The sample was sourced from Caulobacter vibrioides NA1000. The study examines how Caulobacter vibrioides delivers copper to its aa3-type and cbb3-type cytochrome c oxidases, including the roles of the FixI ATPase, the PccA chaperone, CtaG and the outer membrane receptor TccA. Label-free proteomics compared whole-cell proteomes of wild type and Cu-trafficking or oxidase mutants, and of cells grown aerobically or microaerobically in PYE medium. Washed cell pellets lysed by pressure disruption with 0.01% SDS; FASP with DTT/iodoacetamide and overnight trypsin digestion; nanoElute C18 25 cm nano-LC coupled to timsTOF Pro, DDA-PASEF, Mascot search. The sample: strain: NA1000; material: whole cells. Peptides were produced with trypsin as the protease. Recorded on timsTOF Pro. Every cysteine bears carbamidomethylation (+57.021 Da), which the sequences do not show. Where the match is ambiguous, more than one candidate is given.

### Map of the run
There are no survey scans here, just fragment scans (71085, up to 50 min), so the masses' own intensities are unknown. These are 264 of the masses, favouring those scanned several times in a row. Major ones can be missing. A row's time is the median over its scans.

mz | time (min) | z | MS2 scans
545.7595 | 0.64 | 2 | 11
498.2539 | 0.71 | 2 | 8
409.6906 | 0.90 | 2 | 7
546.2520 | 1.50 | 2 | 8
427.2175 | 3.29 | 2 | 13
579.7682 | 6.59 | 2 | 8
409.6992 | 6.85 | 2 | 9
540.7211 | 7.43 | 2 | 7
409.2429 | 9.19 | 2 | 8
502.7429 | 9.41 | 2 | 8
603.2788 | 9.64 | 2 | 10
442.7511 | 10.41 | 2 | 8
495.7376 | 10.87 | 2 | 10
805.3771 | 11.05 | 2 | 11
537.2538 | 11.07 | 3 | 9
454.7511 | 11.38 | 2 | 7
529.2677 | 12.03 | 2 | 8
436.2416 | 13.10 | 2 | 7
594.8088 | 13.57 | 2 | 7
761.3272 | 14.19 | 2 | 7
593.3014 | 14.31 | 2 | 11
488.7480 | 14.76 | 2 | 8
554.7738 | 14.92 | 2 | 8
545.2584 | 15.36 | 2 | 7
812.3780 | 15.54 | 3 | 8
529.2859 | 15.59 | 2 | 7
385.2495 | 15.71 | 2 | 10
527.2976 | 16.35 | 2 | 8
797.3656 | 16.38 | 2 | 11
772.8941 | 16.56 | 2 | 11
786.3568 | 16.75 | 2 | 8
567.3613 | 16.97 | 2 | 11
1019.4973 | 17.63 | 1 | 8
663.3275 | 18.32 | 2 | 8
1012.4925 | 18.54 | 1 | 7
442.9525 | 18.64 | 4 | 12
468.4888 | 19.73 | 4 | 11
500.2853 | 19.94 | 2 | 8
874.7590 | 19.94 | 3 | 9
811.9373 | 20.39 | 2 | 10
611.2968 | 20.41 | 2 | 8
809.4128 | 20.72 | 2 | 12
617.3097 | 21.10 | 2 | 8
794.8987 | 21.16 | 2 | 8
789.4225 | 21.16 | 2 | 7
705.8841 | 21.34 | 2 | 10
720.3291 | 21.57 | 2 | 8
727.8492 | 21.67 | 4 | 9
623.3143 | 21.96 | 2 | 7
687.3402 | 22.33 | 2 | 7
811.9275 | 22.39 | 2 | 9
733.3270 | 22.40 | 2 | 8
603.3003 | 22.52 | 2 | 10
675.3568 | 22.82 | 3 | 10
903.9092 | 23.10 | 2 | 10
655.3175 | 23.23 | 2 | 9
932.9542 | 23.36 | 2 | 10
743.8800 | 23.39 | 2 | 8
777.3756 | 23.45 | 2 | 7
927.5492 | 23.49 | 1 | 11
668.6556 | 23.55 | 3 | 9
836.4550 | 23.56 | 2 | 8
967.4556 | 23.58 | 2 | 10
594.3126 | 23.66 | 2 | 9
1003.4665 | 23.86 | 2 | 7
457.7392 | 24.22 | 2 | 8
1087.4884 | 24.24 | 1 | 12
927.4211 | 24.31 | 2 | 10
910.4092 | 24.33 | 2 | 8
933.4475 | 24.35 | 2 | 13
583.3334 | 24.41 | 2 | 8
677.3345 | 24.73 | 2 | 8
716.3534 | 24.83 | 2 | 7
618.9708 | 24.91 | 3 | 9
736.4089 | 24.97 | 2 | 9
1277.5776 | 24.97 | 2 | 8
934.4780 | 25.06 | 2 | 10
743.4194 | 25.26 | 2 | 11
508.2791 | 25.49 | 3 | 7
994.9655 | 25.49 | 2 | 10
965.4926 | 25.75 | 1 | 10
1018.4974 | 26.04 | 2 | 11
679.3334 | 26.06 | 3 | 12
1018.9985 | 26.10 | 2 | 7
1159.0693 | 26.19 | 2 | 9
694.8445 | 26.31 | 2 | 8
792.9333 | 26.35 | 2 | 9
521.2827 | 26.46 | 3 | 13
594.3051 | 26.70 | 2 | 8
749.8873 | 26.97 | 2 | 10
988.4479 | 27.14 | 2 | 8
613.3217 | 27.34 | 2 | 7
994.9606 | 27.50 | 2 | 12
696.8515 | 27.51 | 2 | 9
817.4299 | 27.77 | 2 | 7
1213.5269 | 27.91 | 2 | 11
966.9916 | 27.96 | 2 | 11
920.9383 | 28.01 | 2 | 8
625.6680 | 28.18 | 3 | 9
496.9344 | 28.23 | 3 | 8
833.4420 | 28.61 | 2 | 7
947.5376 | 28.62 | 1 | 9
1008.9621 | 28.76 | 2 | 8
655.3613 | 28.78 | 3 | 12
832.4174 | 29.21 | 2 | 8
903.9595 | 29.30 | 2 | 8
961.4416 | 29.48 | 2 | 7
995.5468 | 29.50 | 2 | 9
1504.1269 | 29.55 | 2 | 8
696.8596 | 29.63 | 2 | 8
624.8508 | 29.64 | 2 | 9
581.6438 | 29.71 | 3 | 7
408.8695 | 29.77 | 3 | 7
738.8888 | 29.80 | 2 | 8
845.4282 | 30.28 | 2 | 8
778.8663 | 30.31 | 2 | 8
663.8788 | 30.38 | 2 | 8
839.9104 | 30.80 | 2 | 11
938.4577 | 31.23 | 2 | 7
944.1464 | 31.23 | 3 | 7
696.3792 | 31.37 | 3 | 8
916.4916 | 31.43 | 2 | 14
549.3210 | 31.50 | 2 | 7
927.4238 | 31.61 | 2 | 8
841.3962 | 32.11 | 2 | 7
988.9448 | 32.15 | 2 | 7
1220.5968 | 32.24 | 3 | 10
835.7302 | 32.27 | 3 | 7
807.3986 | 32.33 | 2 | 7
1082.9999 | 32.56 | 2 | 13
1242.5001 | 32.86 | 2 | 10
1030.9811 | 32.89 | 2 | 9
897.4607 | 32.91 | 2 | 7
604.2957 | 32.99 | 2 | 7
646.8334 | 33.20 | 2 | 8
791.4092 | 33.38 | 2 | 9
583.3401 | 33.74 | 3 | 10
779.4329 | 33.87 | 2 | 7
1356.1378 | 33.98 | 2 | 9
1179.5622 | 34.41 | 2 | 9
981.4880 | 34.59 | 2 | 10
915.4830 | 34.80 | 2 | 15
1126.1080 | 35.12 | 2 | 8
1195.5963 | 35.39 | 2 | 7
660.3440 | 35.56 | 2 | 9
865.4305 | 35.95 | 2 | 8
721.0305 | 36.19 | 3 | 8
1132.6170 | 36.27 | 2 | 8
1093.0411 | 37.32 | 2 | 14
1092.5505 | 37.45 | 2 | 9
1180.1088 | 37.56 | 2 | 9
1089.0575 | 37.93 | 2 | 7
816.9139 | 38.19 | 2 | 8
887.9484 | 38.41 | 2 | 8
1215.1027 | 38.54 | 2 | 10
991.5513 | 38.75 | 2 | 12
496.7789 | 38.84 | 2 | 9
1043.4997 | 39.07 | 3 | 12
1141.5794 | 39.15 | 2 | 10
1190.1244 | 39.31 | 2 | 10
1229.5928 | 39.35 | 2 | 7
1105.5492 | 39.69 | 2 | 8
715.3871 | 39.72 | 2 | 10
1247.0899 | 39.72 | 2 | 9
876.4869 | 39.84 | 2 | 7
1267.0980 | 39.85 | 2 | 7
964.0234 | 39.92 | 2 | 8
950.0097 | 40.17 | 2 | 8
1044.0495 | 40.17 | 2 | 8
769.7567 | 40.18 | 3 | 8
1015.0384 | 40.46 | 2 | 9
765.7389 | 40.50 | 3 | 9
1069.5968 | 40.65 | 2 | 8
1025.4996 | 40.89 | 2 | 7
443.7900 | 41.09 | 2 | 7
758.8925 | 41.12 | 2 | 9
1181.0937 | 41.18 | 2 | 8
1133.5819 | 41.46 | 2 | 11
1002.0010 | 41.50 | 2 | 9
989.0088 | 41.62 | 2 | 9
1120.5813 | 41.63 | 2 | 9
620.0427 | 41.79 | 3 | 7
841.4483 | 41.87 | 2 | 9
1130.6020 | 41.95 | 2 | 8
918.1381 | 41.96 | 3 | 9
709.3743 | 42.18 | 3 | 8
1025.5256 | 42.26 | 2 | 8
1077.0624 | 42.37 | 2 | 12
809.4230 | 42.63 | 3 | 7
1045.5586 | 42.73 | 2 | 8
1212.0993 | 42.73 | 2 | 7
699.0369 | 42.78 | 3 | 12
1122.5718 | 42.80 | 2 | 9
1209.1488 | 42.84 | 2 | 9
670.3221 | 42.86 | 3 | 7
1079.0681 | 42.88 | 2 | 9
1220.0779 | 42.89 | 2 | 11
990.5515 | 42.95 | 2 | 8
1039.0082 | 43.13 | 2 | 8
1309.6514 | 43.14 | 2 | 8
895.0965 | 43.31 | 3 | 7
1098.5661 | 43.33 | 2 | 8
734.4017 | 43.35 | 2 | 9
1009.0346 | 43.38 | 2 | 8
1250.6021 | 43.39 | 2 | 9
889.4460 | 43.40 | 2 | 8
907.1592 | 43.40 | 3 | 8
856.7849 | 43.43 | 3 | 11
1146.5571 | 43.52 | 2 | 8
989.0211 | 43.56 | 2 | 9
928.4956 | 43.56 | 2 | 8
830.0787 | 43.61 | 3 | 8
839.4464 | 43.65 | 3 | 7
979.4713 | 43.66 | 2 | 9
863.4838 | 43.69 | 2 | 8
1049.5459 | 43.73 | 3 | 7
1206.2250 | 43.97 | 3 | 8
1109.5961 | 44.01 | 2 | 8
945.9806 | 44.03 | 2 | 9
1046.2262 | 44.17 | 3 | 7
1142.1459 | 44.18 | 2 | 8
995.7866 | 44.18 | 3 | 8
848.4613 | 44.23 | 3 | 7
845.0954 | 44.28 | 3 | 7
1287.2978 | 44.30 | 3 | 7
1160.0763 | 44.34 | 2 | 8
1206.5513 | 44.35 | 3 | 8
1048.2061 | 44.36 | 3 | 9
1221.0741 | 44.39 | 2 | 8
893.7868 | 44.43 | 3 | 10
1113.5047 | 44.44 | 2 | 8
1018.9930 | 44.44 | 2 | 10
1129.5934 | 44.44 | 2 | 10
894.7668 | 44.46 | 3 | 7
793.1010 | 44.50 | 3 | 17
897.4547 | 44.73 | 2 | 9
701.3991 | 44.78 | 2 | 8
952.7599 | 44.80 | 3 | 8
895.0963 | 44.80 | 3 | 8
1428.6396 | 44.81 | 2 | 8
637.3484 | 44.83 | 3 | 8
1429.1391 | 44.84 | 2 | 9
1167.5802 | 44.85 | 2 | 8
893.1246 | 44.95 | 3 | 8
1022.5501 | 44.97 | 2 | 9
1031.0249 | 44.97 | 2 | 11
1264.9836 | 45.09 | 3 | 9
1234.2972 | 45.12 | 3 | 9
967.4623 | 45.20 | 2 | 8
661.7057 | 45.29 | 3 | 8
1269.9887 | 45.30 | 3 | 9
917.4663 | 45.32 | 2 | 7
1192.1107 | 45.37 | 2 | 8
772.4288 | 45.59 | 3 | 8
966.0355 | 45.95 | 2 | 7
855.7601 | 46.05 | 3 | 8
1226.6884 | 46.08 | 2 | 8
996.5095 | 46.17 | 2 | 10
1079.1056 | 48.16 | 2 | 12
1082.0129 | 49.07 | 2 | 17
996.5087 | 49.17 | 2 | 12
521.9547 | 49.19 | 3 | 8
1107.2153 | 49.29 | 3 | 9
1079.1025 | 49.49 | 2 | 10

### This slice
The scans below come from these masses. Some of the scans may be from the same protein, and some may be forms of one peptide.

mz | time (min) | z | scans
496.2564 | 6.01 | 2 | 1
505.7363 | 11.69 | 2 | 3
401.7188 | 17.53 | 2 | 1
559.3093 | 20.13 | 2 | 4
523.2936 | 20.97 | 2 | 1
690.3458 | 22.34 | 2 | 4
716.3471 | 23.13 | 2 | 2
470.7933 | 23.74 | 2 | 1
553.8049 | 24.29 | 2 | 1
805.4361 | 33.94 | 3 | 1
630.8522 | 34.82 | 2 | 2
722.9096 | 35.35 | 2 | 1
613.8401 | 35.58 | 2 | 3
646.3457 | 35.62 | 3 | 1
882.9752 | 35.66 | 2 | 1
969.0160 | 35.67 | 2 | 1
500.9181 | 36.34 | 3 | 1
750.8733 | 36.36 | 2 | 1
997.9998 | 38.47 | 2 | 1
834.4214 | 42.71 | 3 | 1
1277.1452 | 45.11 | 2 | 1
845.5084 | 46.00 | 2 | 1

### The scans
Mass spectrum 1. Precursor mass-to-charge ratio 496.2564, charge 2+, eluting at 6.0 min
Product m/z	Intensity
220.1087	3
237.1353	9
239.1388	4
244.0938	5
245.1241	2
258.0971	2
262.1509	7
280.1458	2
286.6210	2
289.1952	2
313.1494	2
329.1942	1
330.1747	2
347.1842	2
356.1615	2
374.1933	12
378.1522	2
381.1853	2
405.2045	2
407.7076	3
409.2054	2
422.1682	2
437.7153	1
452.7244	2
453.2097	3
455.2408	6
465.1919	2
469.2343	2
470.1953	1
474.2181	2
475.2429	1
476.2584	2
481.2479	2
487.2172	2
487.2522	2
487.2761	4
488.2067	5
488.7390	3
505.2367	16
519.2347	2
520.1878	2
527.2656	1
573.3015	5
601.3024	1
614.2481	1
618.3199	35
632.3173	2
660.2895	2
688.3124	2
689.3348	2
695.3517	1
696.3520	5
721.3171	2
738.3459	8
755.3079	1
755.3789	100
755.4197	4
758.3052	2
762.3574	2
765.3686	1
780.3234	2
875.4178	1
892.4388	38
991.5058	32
Labelled peaks: 237.1353 (b2); 244.0938 (int NE); 245.1241 (y2-NH3); 262.1509 (y2); 374.1933 (b3); 409.2054 (b7 2+); 437.7153 (y7-H2O 2+); 487.2522 (precursor-H2O 2+); 487.2761 (b4); 488.2067 (y4-NH3); 505.2367 (y4); 618.3199 (y5); 738.3459 (y6-NH3); 755.3789 (y6); 875.4178 (y7-NH3); 892.4388 (y7); 991.5058 (precursor)
Proposed peptide: VHHLNESR - 99%
Protein: glutathione transferase (CCNA_03185, A0A0H3CBN5)

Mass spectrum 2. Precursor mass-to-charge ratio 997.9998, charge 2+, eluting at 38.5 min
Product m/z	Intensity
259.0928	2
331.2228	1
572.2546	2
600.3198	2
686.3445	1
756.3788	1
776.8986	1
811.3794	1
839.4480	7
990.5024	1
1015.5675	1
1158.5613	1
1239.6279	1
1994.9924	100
Labelled peaks: 331.2228 (y2); 572.2546 (b5); 600.3198 (y5); 756.3788 (b7); 776.8986 (y14 2+); 839.4480 (y8); 1239.6279 (y11); 1994.9924 (precursor)
Proposed peptide: AEIEELAWVDPAAPGDRR - 90%
Protein: Phosphohydrolase, MutT/nudix family (CCNA_01408, A0A0H3C7V2)

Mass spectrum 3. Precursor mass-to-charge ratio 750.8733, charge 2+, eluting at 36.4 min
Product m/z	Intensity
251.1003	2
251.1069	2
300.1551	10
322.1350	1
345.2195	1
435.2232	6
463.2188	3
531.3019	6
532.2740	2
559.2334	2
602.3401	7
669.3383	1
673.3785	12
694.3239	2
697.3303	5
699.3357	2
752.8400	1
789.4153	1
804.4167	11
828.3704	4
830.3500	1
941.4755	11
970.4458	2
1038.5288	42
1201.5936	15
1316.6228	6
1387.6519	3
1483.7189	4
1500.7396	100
Labelled peaks: 300.1551 (b3); 435.2232 (a4); 463.2188 (b4); 531.3019 (y4); 602.3401 (y5); 669.3383 (a6); 673.3785 (y6); 697.3303 (b6); 804.4167 (y7); 828.3704 (b7); 941.4755 (y8); 970.4458 (b9); 1038.5288 (y9); 1201.5936 (y10); 1316.6228 (y11); 1387.6519 (y12); 1500.7396 (precursor)
Proposed peptide: LADYPHMAAWIGR - 99%
Protein: glutathione transferase (CCNA_03185, A0A0H3CBN5)

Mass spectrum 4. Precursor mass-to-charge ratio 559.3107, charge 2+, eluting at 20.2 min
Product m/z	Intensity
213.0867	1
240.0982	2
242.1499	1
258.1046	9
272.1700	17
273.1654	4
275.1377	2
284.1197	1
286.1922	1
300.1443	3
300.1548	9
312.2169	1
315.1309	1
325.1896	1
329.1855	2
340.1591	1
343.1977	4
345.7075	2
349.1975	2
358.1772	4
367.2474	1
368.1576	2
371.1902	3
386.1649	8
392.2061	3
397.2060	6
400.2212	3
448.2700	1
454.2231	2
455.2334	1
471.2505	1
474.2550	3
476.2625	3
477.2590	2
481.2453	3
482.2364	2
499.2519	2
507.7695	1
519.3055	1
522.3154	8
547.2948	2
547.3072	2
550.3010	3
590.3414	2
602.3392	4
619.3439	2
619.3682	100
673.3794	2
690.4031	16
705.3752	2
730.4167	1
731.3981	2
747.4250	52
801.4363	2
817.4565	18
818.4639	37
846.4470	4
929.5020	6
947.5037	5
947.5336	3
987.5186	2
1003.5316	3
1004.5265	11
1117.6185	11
Labelled peaks: 272.1700 (y2); 300.1548 (b3); 315.1309 (int GEAG); 343.1977 (a4); 345.7075 (y6 2+); 371.1902 (b4); 392.2061 (y3-NH3); 474.2550 (y9 2+); 481.2453 (b6-H2O); 499.2519 (b6); 522.3154 (y4); 550.3010 (precursor-H2O 2+); 602.3392 (y5-NH3); 619.3682 (y5); 673.3794 (y6-NH3); 690.4031 (y6); 747.4250 (y7); 801.4363 (y8-NH3); 818.4639 (y8); 846.4470 (b9); 929.5020 (y9-H2O); 947.5037 (y9); 1004.5265 (y10)
Proposed peptide: LGEAGAPLHPR - 99%
Protein: glutathione transferase (CCNA_03185, A0A0H3CBN5)

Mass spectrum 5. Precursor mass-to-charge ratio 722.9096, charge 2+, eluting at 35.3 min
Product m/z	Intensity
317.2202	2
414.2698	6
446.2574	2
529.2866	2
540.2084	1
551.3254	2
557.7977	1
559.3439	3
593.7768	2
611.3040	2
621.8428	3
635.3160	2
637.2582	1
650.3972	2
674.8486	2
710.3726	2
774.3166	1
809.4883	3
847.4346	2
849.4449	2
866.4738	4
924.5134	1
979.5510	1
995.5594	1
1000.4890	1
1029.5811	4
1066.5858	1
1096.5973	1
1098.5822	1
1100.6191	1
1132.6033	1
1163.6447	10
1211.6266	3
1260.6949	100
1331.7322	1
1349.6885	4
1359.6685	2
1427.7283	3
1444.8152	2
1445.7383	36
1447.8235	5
Labelled peaks: 317.2202 (y3); 414.2698 (y4); 551.3254 (y5); 611.3040 (int PPSLTD); 621.8428 (y12-H2O 2+); 650.3972 (y6); 849.4449 (y8-NH3); 866.4738 (y8); 979.5510 (y9); 1066.5858 (y10); 1163.6447 (y11); 1260.6949 (y12); 1331.7322 (y13); 1444.8152 (precursor)
Proposed peptide: LAPPSLTDVHPLGK - 99%
Protein: glutathione transferase (CCNA_03185, A0A0H3CBN5)

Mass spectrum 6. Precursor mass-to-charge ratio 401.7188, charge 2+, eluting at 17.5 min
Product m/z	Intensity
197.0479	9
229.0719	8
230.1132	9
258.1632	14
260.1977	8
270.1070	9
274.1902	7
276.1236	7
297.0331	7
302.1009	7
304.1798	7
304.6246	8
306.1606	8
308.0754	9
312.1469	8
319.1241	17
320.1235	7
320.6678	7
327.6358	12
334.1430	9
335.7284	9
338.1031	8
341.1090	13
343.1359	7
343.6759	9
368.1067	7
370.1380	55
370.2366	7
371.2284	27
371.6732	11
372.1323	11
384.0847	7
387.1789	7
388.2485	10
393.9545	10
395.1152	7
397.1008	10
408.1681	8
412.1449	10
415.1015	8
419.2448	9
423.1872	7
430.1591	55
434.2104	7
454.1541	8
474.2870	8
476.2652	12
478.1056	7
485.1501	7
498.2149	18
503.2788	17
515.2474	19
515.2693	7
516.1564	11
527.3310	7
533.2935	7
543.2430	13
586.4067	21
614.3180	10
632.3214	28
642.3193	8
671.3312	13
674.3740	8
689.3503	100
Labelled peaks: 260.1977 (y2); 371.2284 (y3-NH3); 388.2485 (y3); 430.1591 (int GEDQ); 503.2788 (y4); 515.2474 (a5); 543.2430 (b5); 614.3180 (y5-H2O); 632.3214 (y5); 671.3312 (y6-H2O); 689.3503 (y6)
Proposed peptide: IGEDQIK - 98%
Protein: Parvulin-like PPIase (CCNA_01759, A0A0H3C8Y4)

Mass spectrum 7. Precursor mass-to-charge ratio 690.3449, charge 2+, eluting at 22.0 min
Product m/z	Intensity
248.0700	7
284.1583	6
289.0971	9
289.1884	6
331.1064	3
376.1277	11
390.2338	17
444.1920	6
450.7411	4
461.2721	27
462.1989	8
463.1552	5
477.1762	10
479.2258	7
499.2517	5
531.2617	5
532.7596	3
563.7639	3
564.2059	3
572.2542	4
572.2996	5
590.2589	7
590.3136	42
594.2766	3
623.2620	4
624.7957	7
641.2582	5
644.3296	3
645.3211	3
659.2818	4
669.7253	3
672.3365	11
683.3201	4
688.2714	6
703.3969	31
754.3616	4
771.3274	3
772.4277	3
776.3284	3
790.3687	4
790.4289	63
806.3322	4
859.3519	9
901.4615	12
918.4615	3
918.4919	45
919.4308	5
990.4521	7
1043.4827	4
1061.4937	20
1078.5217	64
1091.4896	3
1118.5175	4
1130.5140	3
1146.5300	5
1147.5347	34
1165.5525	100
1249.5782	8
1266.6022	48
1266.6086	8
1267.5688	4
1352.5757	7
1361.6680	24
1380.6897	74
Labelled peaks: 248.0700 (int SC); 284.1583 (b3-H2O); 289.0971 (int CQ); 289.1884 (y3); 376.1277 (int SCQ); 390.2338 (y4); 444.1920 (b4-H2O); 450.7411 (y9-H2O 2+); 461.2721 (y5); 462.1989 (b4); 477.1762 (int TSCQ); 572.2542 (b5-H2O); 572.2996 (y6-H2O); 590.2589 (b5); 590.3136 (y6); 624.7957 (y12-H2O 2+); 659.2818 (b6-H2O); 703.3969 (y7); 772.4277 (y8-H2O); 790.3687 (b7); 790.4289 (y8); 901.4615 (y9-NH3); 918.4919 (y9); 919.4308 (b8); 990.4521 (b9); 1061.4937 (y10-NH3); 1078.5217 (y10); 1091.4896 (b10); 1147.5347 (y11-H2O); 1165.5525 (y11); 1249.5782 (y12-NH3); 1266.6022 (y12)
Proposed peptide: ITSCQSLEATAAK - 99%
Protein: Parvulin-like PPIase (CCNA_01759, A0A0H3C8Y4)

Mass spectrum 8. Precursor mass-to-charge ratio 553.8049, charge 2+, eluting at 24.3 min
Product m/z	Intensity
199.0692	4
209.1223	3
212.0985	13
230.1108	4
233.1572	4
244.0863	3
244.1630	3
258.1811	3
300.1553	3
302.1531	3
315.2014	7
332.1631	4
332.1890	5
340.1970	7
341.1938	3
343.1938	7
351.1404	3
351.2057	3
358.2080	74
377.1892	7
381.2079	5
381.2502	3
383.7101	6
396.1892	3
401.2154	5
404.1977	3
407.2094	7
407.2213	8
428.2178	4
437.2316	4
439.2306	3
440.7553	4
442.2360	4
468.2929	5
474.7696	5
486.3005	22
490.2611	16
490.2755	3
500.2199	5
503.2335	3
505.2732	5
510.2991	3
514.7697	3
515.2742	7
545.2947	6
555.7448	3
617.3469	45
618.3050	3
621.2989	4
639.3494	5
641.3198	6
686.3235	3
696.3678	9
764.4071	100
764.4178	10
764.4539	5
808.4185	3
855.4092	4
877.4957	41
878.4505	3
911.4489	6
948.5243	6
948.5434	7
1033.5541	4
Labelled peaks: 212.0985 (b3-H2O); 230.1108 (b3); 315.2014 (a4); 340.1970 (y4-H2O); 343.1938 (b4); 358.2080 (y4); 407.2094 (int FMK); 474.7696 (y9 2+); 486.3005 (y5); 490.2611 (b5); 545.2947 (precursor-NH3 2+); 617.3469 (y6); 621.2989 (b6); 764.4071 (y7); 877.4957 (y8); 948.5243 (y9)
Proposed peptide: GTAIFMKPGGK - 99%
Protein: Phosphohydrolase, MutT/nudix family (CCNA_01408, A0A0H3C7V2)

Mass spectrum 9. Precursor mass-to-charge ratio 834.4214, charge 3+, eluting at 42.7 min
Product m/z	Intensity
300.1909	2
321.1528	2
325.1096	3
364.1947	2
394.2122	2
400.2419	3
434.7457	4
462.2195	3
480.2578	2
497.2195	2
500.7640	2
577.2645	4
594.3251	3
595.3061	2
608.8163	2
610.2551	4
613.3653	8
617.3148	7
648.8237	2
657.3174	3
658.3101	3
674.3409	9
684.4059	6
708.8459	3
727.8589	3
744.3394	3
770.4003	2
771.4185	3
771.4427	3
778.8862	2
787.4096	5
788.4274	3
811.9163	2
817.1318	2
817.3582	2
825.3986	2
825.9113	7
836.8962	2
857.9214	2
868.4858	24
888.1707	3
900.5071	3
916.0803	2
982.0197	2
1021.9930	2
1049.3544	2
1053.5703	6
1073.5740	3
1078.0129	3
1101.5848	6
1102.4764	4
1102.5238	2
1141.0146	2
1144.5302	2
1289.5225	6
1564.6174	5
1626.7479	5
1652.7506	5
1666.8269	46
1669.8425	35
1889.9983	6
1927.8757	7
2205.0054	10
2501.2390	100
Labelled peaks: 394.2122 (y7 2+); 480.2578 (y4); 617.3148 (y5); 648.8237 (b11-H2O 2+); 657.3174 (b5); 674.3409 (y6); 727.8589 (b13-H2O 2+); 770.4003 (b6); 787.4096 (y7); 857.9214 (b15 2+); 900.5071 (y8); 1102.4764 (b9); 2501.2390 (precursor)
Proposed peptide: ELREELGCDLVSAELLGHFSAR - 90%
Protein: Phosphohydrolase, MutT/nudix family (CCNA_01408, A0A0H3C7V2)

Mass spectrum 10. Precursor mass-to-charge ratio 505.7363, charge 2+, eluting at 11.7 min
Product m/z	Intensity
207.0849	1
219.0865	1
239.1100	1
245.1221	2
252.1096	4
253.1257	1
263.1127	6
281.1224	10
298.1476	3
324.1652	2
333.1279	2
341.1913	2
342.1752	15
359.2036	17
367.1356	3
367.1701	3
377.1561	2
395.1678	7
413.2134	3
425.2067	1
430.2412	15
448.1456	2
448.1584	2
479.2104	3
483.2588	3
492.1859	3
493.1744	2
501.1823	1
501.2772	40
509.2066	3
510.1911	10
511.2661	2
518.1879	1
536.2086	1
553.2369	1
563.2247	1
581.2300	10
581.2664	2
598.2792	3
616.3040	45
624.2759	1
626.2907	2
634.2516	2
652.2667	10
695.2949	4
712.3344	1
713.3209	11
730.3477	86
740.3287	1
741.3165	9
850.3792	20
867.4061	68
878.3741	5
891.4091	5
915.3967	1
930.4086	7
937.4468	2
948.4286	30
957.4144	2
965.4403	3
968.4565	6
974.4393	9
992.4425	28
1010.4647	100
Labelled peaks: 245.1221 (y2-NH3); 252.1096 (int HN); 253.1257 (a2); 263.1127 (b2-H2O); 281.1224 (b2); 341.1913 (y3-H2O); 342.1752 (y3-NH3); 359.2036 (y3); 367.1356 (int HND); 367.1701 (a3); 377.1561 (b3-H2O); 395.1678 (b3); 413.2134 (y4-NH3); 430.2412 (y4); 492.1859 (b4-H2O); 501.2772 (y5); 510.1911 (b4); 553.2369 (a5); 563.2247 (b5-H2O); 581.2300 (b5); 616.3040 (y6); 624.2759 (a6); 634.2516 (b6-H2O); 652.2667 (b6); 712.3344 (y7-H2O); 713.3209 (y7-NH3); 730.3477 (y7); 850.3792 (y8-NH3); 867.4061 (y8); 1010.4647 (precursor)
Proposed peptide: [+42.0106]-THNDAAPSR - 99%
Protein: DUF2125 domain-containing protein (CCNA_02304, A0A0H3CBR5)

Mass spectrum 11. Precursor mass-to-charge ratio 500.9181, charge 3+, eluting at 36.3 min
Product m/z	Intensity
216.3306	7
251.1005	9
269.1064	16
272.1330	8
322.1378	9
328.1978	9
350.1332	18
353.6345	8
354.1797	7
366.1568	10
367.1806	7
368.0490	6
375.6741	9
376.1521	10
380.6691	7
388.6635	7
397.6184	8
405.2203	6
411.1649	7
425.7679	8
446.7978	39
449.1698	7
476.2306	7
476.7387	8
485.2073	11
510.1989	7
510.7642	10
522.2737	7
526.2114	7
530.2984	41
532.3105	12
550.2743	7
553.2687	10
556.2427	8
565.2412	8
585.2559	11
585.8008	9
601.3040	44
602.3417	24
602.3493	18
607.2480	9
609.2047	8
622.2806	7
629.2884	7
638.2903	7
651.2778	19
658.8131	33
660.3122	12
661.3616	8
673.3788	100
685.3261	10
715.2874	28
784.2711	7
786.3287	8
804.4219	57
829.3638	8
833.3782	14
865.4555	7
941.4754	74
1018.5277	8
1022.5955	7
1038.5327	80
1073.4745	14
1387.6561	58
The same neutral mass as scan 3, in a different charge state and at about the same time. Shared peaks include that scan's y5, y6, y7, y8, y9 and y12.
Labelled peaks: 269.1064 (int HM); 328.1978 (y3-NH3); 350.1332 (int ADY); 366.1568 (int PHM); 376.1521 (int DYP); 601.3040 (y10 2+); 602.3417 (y5); 658.8131 (y11 2+); 673.3788 (y6); 685.3261 (y12-H2O 2+); 804.4219 (y7); 941.4754 (y8); 1038.5327 (y9); 1387.6561 (y12)
Proposed peptide: LADYPHMAAWIGR - 99%
Protein: glutathione transferase (CCNA_03185, A0A0H3CBN5)

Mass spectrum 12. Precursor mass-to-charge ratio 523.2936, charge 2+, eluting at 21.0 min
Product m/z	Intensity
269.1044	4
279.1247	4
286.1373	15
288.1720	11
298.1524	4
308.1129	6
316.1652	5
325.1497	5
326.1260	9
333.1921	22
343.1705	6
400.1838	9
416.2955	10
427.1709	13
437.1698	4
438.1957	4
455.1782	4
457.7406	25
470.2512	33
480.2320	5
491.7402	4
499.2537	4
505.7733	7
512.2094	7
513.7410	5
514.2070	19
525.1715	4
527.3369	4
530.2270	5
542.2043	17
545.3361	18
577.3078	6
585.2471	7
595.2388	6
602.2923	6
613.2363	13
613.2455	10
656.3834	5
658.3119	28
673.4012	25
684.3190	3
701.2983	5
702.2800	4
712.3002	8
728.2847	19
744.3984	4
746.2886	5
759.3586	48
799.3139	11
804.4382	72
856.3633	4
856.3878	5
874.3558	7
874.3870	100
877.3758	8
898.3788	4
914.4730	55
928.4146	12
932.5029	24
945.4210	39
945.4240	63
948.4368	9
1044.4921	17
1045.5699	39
Labelled peaks: 416.2955 (y3); 457.7406 (y7-H2O 2+); 527.3369 (y4-H2O); 545.3361 (y4); 656.3834 (y5-NH3); 673.4012 (y5); 804.4382 (y6); 914.4730 (y7-H2O); 932.5029 (y7)
Proposed peptide: LQMQELKR - 99%
Protein: Parvulin-like PPIase (CCNA_01759, A0A0H3C8Y4)

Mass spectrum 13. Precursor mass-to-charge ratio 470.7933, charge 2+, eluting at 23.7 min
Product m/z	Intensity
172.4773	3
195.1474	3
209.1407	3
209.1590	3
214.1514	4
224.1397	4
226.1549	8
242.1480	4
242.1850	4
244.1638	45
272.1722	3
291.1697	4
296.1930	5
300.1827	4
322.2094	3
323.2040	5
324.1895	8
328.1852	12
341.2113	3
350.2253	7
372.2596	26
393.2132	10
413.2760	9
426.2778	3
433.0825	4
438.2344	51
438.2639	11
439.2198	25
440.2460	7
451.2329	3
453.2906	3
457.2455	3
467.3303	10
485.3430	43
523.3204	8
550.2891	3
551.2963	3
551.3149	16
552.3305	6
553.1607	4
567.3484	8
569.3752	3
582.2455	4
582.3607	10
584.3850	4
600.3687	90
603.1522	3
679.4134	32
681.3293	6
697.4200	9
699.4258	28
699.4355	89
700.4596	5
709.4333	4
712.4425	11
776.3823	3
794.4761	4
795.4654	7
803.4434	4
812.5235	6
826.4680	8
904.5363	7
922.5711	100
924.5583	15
Labelled peaks: 214.1514 (a2); 224.1397 (b2-H2O); 226.1549 (y2-H2O); 242.1480 (b2); 242.1850 (int LK); 244.1638 (y2); 323.2040 (b3-H2O); 324.1895 (b3-NH3); 328.1852 (int LVD); 350.2253 (y6 2+); 372.2596 (y3); 438.2344 (b4-H2O); 439.2198 (b4-NH3); 467.3303 (y4-H2O); 485.3430 (y4); 551.3149 (b5-H2O); 582.3607 (y5-H2O); 600.3687 (y5); 679.4134 (b6-H2O); 697.4200 (b6); 699.4355 (y6); 794.4761 (b7); 812.5235 (y7)
Proposed peptide: QLVDLKPK - 99%
Protein: Parvulin-like PPIase (CCNA_01759, A0A0H3C8Y4)

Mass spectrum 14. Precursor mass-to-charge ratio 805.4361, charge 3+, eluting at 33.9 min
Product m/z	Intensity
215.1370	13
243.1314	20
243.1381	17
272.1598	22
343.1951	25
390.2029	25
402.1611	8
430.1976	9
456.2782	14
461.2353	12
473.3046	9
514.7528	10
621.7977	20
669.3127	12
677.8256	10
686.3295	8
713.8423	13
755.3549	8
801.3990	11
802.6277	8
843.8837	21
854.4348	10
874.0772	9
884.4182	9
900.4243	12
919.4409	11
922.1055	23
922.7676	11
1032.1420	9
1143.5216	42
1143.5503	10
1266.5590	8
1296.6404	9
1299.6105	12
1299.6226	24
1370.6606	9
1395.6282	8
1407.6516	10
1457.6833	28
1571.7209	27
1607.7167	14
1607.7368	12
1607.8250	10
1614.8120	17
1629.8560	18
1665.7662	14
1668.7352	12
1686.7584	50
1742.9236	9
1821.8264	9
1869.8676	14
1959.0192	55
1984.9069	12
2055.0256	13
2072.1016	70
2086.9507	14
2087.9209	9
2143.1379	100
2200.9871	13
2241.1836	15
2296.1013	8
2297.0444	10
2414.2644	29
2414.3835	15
Labelled peaks: none made
Proposed peptide: not identified

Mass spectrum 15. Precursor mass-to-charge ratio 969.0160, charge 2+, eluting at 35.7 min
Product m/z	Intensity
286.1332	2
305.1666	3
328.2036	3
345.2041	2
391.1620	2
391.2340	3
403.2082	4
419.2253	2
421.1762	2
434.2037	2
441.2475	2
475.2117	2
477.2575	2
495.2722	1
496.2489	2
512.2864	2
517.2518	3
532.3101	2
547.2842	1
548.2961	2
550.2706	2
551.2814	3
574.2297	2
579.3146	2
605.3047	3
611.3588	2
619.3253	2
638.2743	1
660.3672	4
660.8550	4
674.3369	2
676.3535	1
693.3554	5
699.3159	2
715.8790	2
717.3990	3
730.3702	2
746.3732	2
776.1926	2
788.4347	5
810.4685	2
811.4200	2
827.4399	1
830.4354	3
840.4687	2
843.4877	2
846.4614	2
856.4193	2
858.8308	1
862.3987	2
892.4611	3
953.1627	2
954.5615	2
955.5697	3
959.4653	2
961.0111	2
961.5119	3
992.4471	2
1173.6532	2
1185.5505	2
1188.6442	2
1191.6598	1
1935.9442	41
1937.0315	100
Labelled peaks: 391.1620 (b4); 495.2722 (y4-NH3); 512.2864 (y4); 611.3588 (y5); 660.8550 (y11 2+); 717.3990 (y12 2+); 746.3732 (b7); 840.4687 (y7); 1173.6532 (y10-H2O); 1191.6598 (y10); 1937.0315 (precursor)
Proposed peptide: TASMILETHLTQVSHLR - 90%
Protein: DUF2125 domain-containing protein (CCNA_02304, A0A0H3CBR5)

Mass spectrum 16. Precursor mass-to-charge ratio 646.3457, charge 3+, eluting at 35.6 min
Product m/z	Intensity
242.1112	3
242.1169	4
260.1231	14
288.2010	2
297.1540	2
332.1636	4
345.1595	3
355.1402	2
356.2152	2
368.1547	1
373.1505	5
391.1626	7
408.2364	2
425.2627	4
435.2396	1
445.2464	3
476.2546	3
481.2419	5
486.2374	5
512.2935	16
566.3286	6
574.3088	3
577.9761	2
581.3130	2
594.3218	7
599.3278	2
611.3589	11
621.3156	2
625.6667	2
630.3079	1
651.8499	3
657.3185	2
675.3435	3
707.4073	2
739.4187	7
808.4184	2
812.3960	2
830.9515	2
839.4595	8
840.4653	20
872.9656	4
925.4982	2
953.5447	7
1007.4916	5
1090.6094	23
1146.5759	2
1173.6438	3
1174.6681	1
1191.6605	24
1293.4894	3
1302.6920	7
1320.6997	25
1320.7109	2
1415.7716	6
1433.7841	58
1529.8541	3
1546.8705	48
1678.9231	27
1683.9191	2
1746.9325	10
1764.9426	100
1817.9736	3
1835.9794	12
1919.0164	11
Same neutral mass as scan 15, in a different charge state and at about the same time. Shared peaks include scan 15's b4, y4, y5, y7 and y10.
Labelled peaks: 242.1112 (b3-H2O); 260.1231 (b3); 288.2010 (y2); 332.1636 (int SMI); 356.2152 (int ILE); 368.1547 (int ETH); 373.1505 (b4-H2O); 391.1626 (b4); 408.2364 (y3-NH3); 425.2627 (y3); 445.2464 (int SMIL); 481.2419 (int LETH); 486.2374 (b5-H2O); 512.2935 (y4); 599.3278 (b6-H2O); 611.3589 (y5); 651.8499 (y11-H2O 2+); 739.4187 (y6); 830.9515 (y14-NH3 2+); 839.4595 (y14 2+); 840.4653 (y7); 872.9656 (b16-H2O 2+); 953.5447 (y8); 1090.6094 (y9); 1173.6438 (y10-H2O); 1191.6605 (y10); 1302.6920 (y11-H2O); 1320.6997 (y11); 1415.7716 (y12-H2O); 1433.7841 (y12); 1529.8541 (y13-NH3); 1546.8705 (y13); 1746.9325 (y15-H2O); 1764.9426 (y15); 1817.9736 (y16-H2O); 1835.9794 (y16)
Proposed peptide: TASMILETHLTQVSHLR - 99%
Protein: DUF2125 domain-containing protein (CCNA_02304, A0A0H3CBR5)

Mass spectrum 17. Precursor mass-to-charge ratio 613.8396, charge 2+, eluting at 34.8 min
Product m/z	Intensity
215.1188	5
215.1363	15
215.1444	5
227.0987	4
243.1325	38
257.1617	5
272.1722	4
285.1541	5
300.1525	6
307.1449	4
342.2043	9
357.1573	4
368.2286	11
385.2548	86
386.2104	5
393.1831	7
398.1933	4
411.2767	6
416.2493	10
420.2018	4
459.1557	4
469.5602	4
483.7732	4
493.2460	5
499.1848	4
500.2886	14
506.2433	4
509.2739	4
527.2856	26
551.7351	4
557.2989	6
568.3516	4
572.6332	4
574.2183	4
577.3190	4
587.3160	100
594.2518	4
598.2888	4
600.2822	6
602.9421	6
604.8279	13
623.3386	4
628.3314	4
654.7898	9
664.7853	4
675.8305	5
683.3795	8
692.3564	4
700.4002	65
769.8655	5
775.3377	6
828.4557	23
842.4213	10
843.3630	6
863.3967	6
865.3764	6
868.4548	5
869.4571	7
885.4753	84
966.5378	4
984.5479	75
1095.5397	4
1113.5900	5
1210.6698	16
Labelled peaks: 215.1363 (a2); 243.1325 (b2); 285.1541 (y5-H2O 2+); 342.2043 (b3); 368.2286 (y3-NH3); 385.2548 (y3); 483.7732 (y9-H2O 2+); 500.2886 (y4); 509.2739 (b5-H2O); 527.2856 (b5); 557.2989 (y10 2+); 587.3160 (y5); 604.8279 (precursor-H2O 2+); 623.3386 (b6-NH3); 683.3795 (y6-NH3); 700.4002 (y6); 828.4557 (y7); 842.4213 (b8); 868.4548 (y8-NH3); 885.4753 (y8); 966.5378 (y9-H2O); 984.5479 (y9); 1113.5900 (y10)
Proposed peptide: LEVGQISDPIR - 99%
Protein: Parvulin-like PPIase (CCNA_01759, A0A0H3C8Y4)

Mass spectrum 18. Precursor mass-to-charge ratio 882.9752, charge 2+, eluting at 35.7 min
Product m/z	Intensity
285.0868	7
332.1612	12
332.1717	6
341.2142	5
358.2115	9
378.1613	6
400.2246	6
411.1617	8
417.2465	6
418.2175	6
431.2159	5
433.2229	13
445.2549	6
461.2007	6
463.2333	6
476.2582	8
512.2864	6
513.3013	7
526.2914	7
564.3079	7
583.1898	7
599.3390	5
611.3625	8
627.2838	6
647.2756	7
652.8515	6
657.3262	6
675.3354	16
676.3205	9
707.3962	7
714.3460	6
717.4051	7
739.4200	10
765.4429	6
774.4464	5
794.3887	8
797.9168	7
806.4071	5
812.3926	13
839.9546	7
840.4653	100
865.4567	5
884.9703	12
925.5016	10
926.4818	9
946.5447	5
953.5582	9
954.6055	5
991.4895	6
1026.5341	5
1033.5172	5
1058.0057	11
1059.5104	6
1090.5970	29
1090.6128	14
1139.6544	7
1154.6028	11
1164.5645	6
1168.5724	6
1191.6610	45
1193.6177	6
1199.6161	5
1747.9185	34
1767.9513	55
Relative to scan 16, the neutral mass is about 172.08 Da lighter. Shared peaks include scan 16's y4, y5, y6, y7, y8, y9 and y10.
Labelled peaks: 332.1612 (b3); 445.2549 (b4); 512.2864 (y4); 611.3625 (y5); 657.3262 (b6-H2O); 675.3354 (b6); 717.4051 (y12 2+); 739.4200 (y6); 794.3887 (b7-H2O); 812.3926 (b7); 840.4653 (y7); 953.5582 (y8); 1026.5341 (b9); 1090.6128 (y9); 1154.6028 (b10); 1191.6610 (y10)
Proposed peptide: SMILETHLTQVSHLR - 99%
Protein: DUF2125 domain-containing protein (CCNA_02304, A0A0H3CBR5)

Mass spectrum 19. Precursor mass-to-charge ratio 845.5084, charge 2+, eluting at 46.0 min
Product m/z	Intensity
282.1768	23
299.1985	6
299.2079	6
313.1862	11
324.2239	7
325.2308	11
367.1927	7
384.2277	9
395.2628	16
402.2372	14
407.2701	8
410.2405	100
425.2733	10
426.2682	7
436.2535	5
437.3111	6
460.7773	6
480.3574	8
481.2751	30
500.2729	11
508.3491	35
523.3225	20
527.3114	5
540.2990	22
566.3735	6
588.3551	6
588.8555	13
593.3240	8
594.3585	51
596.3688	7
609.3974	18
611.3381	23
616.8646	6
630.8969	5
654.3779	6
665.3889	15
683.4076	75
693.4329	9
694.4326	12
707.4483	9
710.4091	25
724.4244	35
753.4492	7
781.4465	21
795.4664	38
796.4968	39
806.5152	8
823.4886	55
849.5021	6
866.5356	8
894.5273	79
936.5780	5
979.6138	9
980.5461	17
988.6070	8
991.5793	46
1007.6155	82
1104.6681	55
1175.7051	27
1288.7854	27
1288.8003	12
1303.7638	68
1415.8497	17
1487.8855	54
Labelled peaks: 282.1768 (b3); 313.1862 (int ALQ); 395.2628 (b4); 402.2372 (y4); 410.2405 (int PALQ); 425.2733 (int PLLT); 426.2682 (int LQAL); 480.3574 (a5); 481.2751 (int PALQA); 508.3491 (b5); 540.2990 (int PLLTD); 594.3585 (int PALQAL); 609.3974 (b6); 611.3381 (int PLLTDA); 683.4076 (y7); 724.4244 (b7); 795.4664 (b8); 796.4968 (y8); 866.5356 (a9); 894.5273 (b9); 979.6138 (a10); 1007.6155 (b10); 1104.6681 (b11); 1175.7051 (b12); 1288.7854 (b13); 1487.8855 (b15)
Proposed peptide: LAPLLTDAVLPALQALA - 99%
Protein: Phosphohydrolase, MutT/nudix family (CCNA_01408, A0A0H3C7V2)

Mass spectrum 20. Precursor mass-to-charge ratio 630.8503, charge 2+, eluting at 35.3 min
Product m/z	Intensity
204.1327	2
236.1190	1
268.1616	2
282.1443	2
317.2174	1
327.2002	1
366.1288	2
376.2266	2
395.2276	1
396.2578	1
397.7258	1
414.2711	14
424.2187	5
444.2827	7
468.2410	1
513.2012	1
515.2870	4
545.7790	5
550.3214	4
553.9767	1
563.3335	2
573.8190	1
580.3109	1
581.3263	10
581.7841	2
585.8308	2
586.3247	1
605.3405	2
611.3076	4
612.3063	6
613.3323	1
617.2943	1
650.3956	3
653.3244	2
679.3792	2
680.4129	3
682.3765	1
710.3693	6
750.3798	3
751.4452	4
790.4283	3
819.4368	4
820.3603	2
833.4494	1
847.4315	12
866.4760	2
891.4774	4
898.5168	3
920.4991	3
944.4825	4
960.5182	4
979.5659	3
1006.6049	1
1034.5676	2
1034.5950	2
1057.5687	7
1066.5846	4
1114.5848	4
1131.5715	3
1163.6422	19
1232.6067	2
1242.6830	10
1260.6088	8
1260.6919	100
Compared with scan 5, the neutral mass is about 184.12 Da lighter. Recurring here: scan 5's y3, y4, y6, y8, y9, y10 and y11.
Labelled peaks: 204.1327 (y2); 282.1443 (b3); 317.2174 (y3); 395.2276 (b4); 396.2578 (y4-H2O); 414.2711 (y4); 424.2187 (b8 2+); 573.8190 (y11-NH3 2+); 611.3076 (b6); 650.3956 (y6); 682.3765 (a7); 710.3693 (b7); 819.4368 (a8); 847.4315 (b8); 866.4760 (y8); 944.4825 (b9); 979.5659 (y9); 1057.5687 (b10); 1066.5846 (y10); 1114.5848 (b11); 1163.6422 (y11); 1260.6919 (precursor)
Proposed peptide: PPSLTDVHPLGK - 99%
Protein: glutathione transferase (CCNA_03185, A0A0H3CBN5)

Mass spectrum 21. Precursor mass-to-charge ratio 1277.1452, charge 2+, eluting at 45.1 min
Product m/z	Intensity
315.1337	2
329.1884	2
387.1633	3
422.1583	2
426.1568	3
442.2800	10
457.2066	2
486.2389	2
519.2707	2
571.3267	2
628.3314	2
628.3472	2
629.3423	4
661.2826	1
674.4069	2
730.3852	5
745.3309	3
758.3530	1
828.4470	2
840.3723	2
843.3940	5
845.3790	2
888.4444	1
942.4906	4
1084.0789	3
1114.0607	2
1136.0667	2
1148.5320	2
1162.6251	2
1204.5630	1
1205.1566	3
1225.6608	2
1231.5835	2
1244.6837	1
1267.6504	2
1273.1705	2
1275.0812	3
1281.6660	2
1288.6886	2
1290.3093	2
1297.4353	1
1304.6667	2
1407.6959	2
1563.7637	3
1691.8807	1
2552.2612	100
Labelled peaks: 329.1884 (y3); 442.2800 (y4); 457.2066 (b5); 571.3267 (y5); 628.3472 (y6); 661.2826 (b7); 730.3852 (y14-NH3 2+); 745.3309 (b8-NH3); 828.4470 (y8); 843.3940 (b9-H2O); 1084.0789 (y21 2+); 1231.5835 (b13-NH3); 1267.6504 (precursor-H2O 2+); 1304.6667 (y12); 1691.8807 (y16); 2552.2612 (precursor)
Proposed peptide: AANEAGFTVQSATYLAEVTGEIGPR with an M+1 precursor - 85%
Protein: Phosphohydrolase, MutT/nudix family (CCNA_01408, A0A0H3C7V2)

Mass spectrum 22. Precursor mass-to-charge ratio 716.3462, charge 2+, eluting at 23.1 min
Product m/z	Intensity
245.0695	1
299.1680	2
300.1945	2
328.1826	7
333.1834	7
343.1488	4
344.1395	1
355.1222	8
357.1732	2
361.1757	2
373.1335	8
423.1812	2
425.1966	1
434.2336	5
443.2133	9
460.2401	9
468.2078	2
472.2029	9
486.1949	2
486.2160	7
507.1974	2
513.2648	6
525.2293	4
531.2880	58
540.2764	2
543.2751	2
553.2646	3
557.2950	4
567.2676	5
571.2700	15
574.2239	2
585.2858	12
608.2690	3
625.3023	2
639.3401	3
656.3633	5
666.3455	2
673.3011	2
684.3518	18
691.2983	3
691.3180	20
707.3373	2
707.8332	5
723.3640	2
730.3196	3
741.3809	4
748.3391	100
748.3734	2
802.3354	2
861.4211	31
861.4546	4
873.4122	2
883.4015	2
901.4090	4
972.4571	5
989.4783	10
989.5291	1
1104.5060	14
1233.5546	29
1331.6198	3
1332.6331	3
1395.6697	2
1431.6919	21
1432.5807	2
Labelled peaks: 299.1680 (int QLG); 300.1945 (a3); 328.1826 (b3); 333.1834 (y3); 355.1222 (int EDQ-H2O); 357.1732 (int DQL); 373.1335 (int EDQ); 425.1966 (b4-H2O); 434.2336 (y4); 443.2133 (b4); 472.2029 (int VEDQ); 486.2160 (int EDQL); 531.2880 (y5); 543.2751 (a5); 553.2646 (b5-H2O); 571.2700 (b5); 608.2690 (y11-H2O 2+); 656.3633 (a6); 666.3455 (b6-H2O); 673.3011 (y6-H2O); 684.3518 (b6); 691.3180 (y6); 707.3373 (precursor-H2O 2+); 707.8332 (precursor-NH3 2+); 723.3640 (b7-H2O); 730.3196 (y7-H2O); 741.3809 (b7); 748.3391 (y7); 861.4211 (y8); 873.4122 (a8); 883.4015 (b8-H2O); 901.4090 (b8); 972.4571 (y9-NH3); 989.4783 (y9); 1104.5060 (y10); 1233.5546 (y11); 1332.6331 (y12); 1431.6919 (precursor)
Proposed peptide: VVEDQLGCPTSAR - 99%
Protein: dTDP-4-dehydrorhamnose reductase (CCNA_01198, A0A0H3C6R2)

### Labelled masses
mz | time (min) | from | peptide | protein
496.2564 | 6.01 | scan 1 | VHHLNESR | glutathione transferase (A0A0H3CBN5)
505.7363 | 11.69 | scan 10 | [+42.0106]-THNDAAPSR | DUF2125 domain-containing protein (A0A0H3CBR5)
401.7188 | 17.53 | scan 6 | IGEDQIK | Parvulin-like PPIase (A0A0H3C8Y4)
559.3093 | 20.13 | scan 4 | LGEAGAPLHPR | glutathione transferase (A0A0H3CBN5)
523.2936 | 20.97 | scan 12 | LQMQELKR | Parvulin-like PPIase (A0A0H3C8Y4)
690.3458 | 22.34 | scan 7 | ITSCQSLEATAAK | Parvulin-like PPIase (A0A0H3C8Y4)
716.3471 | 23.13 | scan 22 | VVEDQLGCPTSAR | dTDP-4-dehydrorhamnose reductase (A0A0H3C6R2)
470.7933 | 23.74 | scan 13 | QLVDLKPK | Parvulin-like PPIase (A0A0H3C8Y4)
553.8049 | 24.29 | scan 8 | GTAIFMKPGGK | Phosphohydrolase, MutT/nudix family (A0A0H3C7V2)
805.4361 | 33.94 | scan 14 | unlabelled | -
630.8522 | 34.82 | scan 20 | PPSLTDVHPLGK | glutathione transferase (A0A0H3CBN5)
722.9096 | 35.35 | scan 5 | LAPPSLTDVHPLGK | glutathione transferase (A0A0H3CBN5)
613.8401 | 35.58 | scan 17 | LEVGQISDPIR | Parvulin-like PPIase (A0A0H3C8Y4)
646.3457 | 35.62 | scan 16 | TASMILETHLTQVSHLR | DUF2125 domain-containing protein (A0A0H3CBR5)
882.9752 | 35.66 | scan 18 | SMILETHLTQVSHLR | DUF2125 domain-containing protein (A0A0H3CBR5)
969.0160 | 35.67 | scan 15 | TASMILETHLTQVSHLR | DUF2125 domain-containing protein (A0A0H3CBR5)
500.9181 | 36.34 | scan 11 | LADYPHMAAWIGR | glutathione transferase (A0A0H3CBN5)
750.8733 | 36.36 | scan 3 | LADYPHMAAWIGR | glutathione transferase (A0A0H3CBN5)
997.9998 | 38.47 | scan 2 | AEIEELAWVDPAAPGDRR | Phosphohydrolase, MutT/nudix family (A0A0H3C7V2)
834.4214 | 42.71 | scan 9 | ELREELGCDLVSAELLGHFSAR | Phosphohydrolase, MutT/nudix family (A0A0H3C7V2)
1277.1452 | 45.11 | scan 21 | AANEAGFTVQSATYLAEVTGEIGPR with an M+1 precursor | Phosphohydrolase, MutT/nudix family (A0A0H3C7V2)
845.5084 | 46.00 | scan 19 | LAPLLTDAVLPALQALA | Phosphohydrolase, MutT/nudix family (A0A0H3C7V2)

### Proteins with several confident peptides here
- Scans 1, 3, 4, 5, 11 and 20: 5 peptides of glutathione transferase (CCNA_03185, A0A0H3CBN5). These scans cover residues 4-11, 39-52, 118-128 and 175-187 of its 208 residues.
- Scans 2, 8, 9, 19 and 21: 5 peptides of Phosphohydrolase, MutT/nudix family (CCNA_01408, A0A0H3C7V2). These scans cover residues 26-36 and 50-131 of its 131 residues.
- Scans 6, 7, 12, 13 and 17: 5 peptides of Parvulin-like PPIase (CCNA_01759, A0A0H3C8Y4). These scans cover residues 107-114, 186-192, 336-356 and 384-394 of its 449 residues.
- Scans 10, 15, 16 and 18: 3 peptides of DUF2125 domain-containing protein (CCNA_02304, A0A0H3CBR5). These scans cover residues 2-10 and 215-231 of its 341 residues.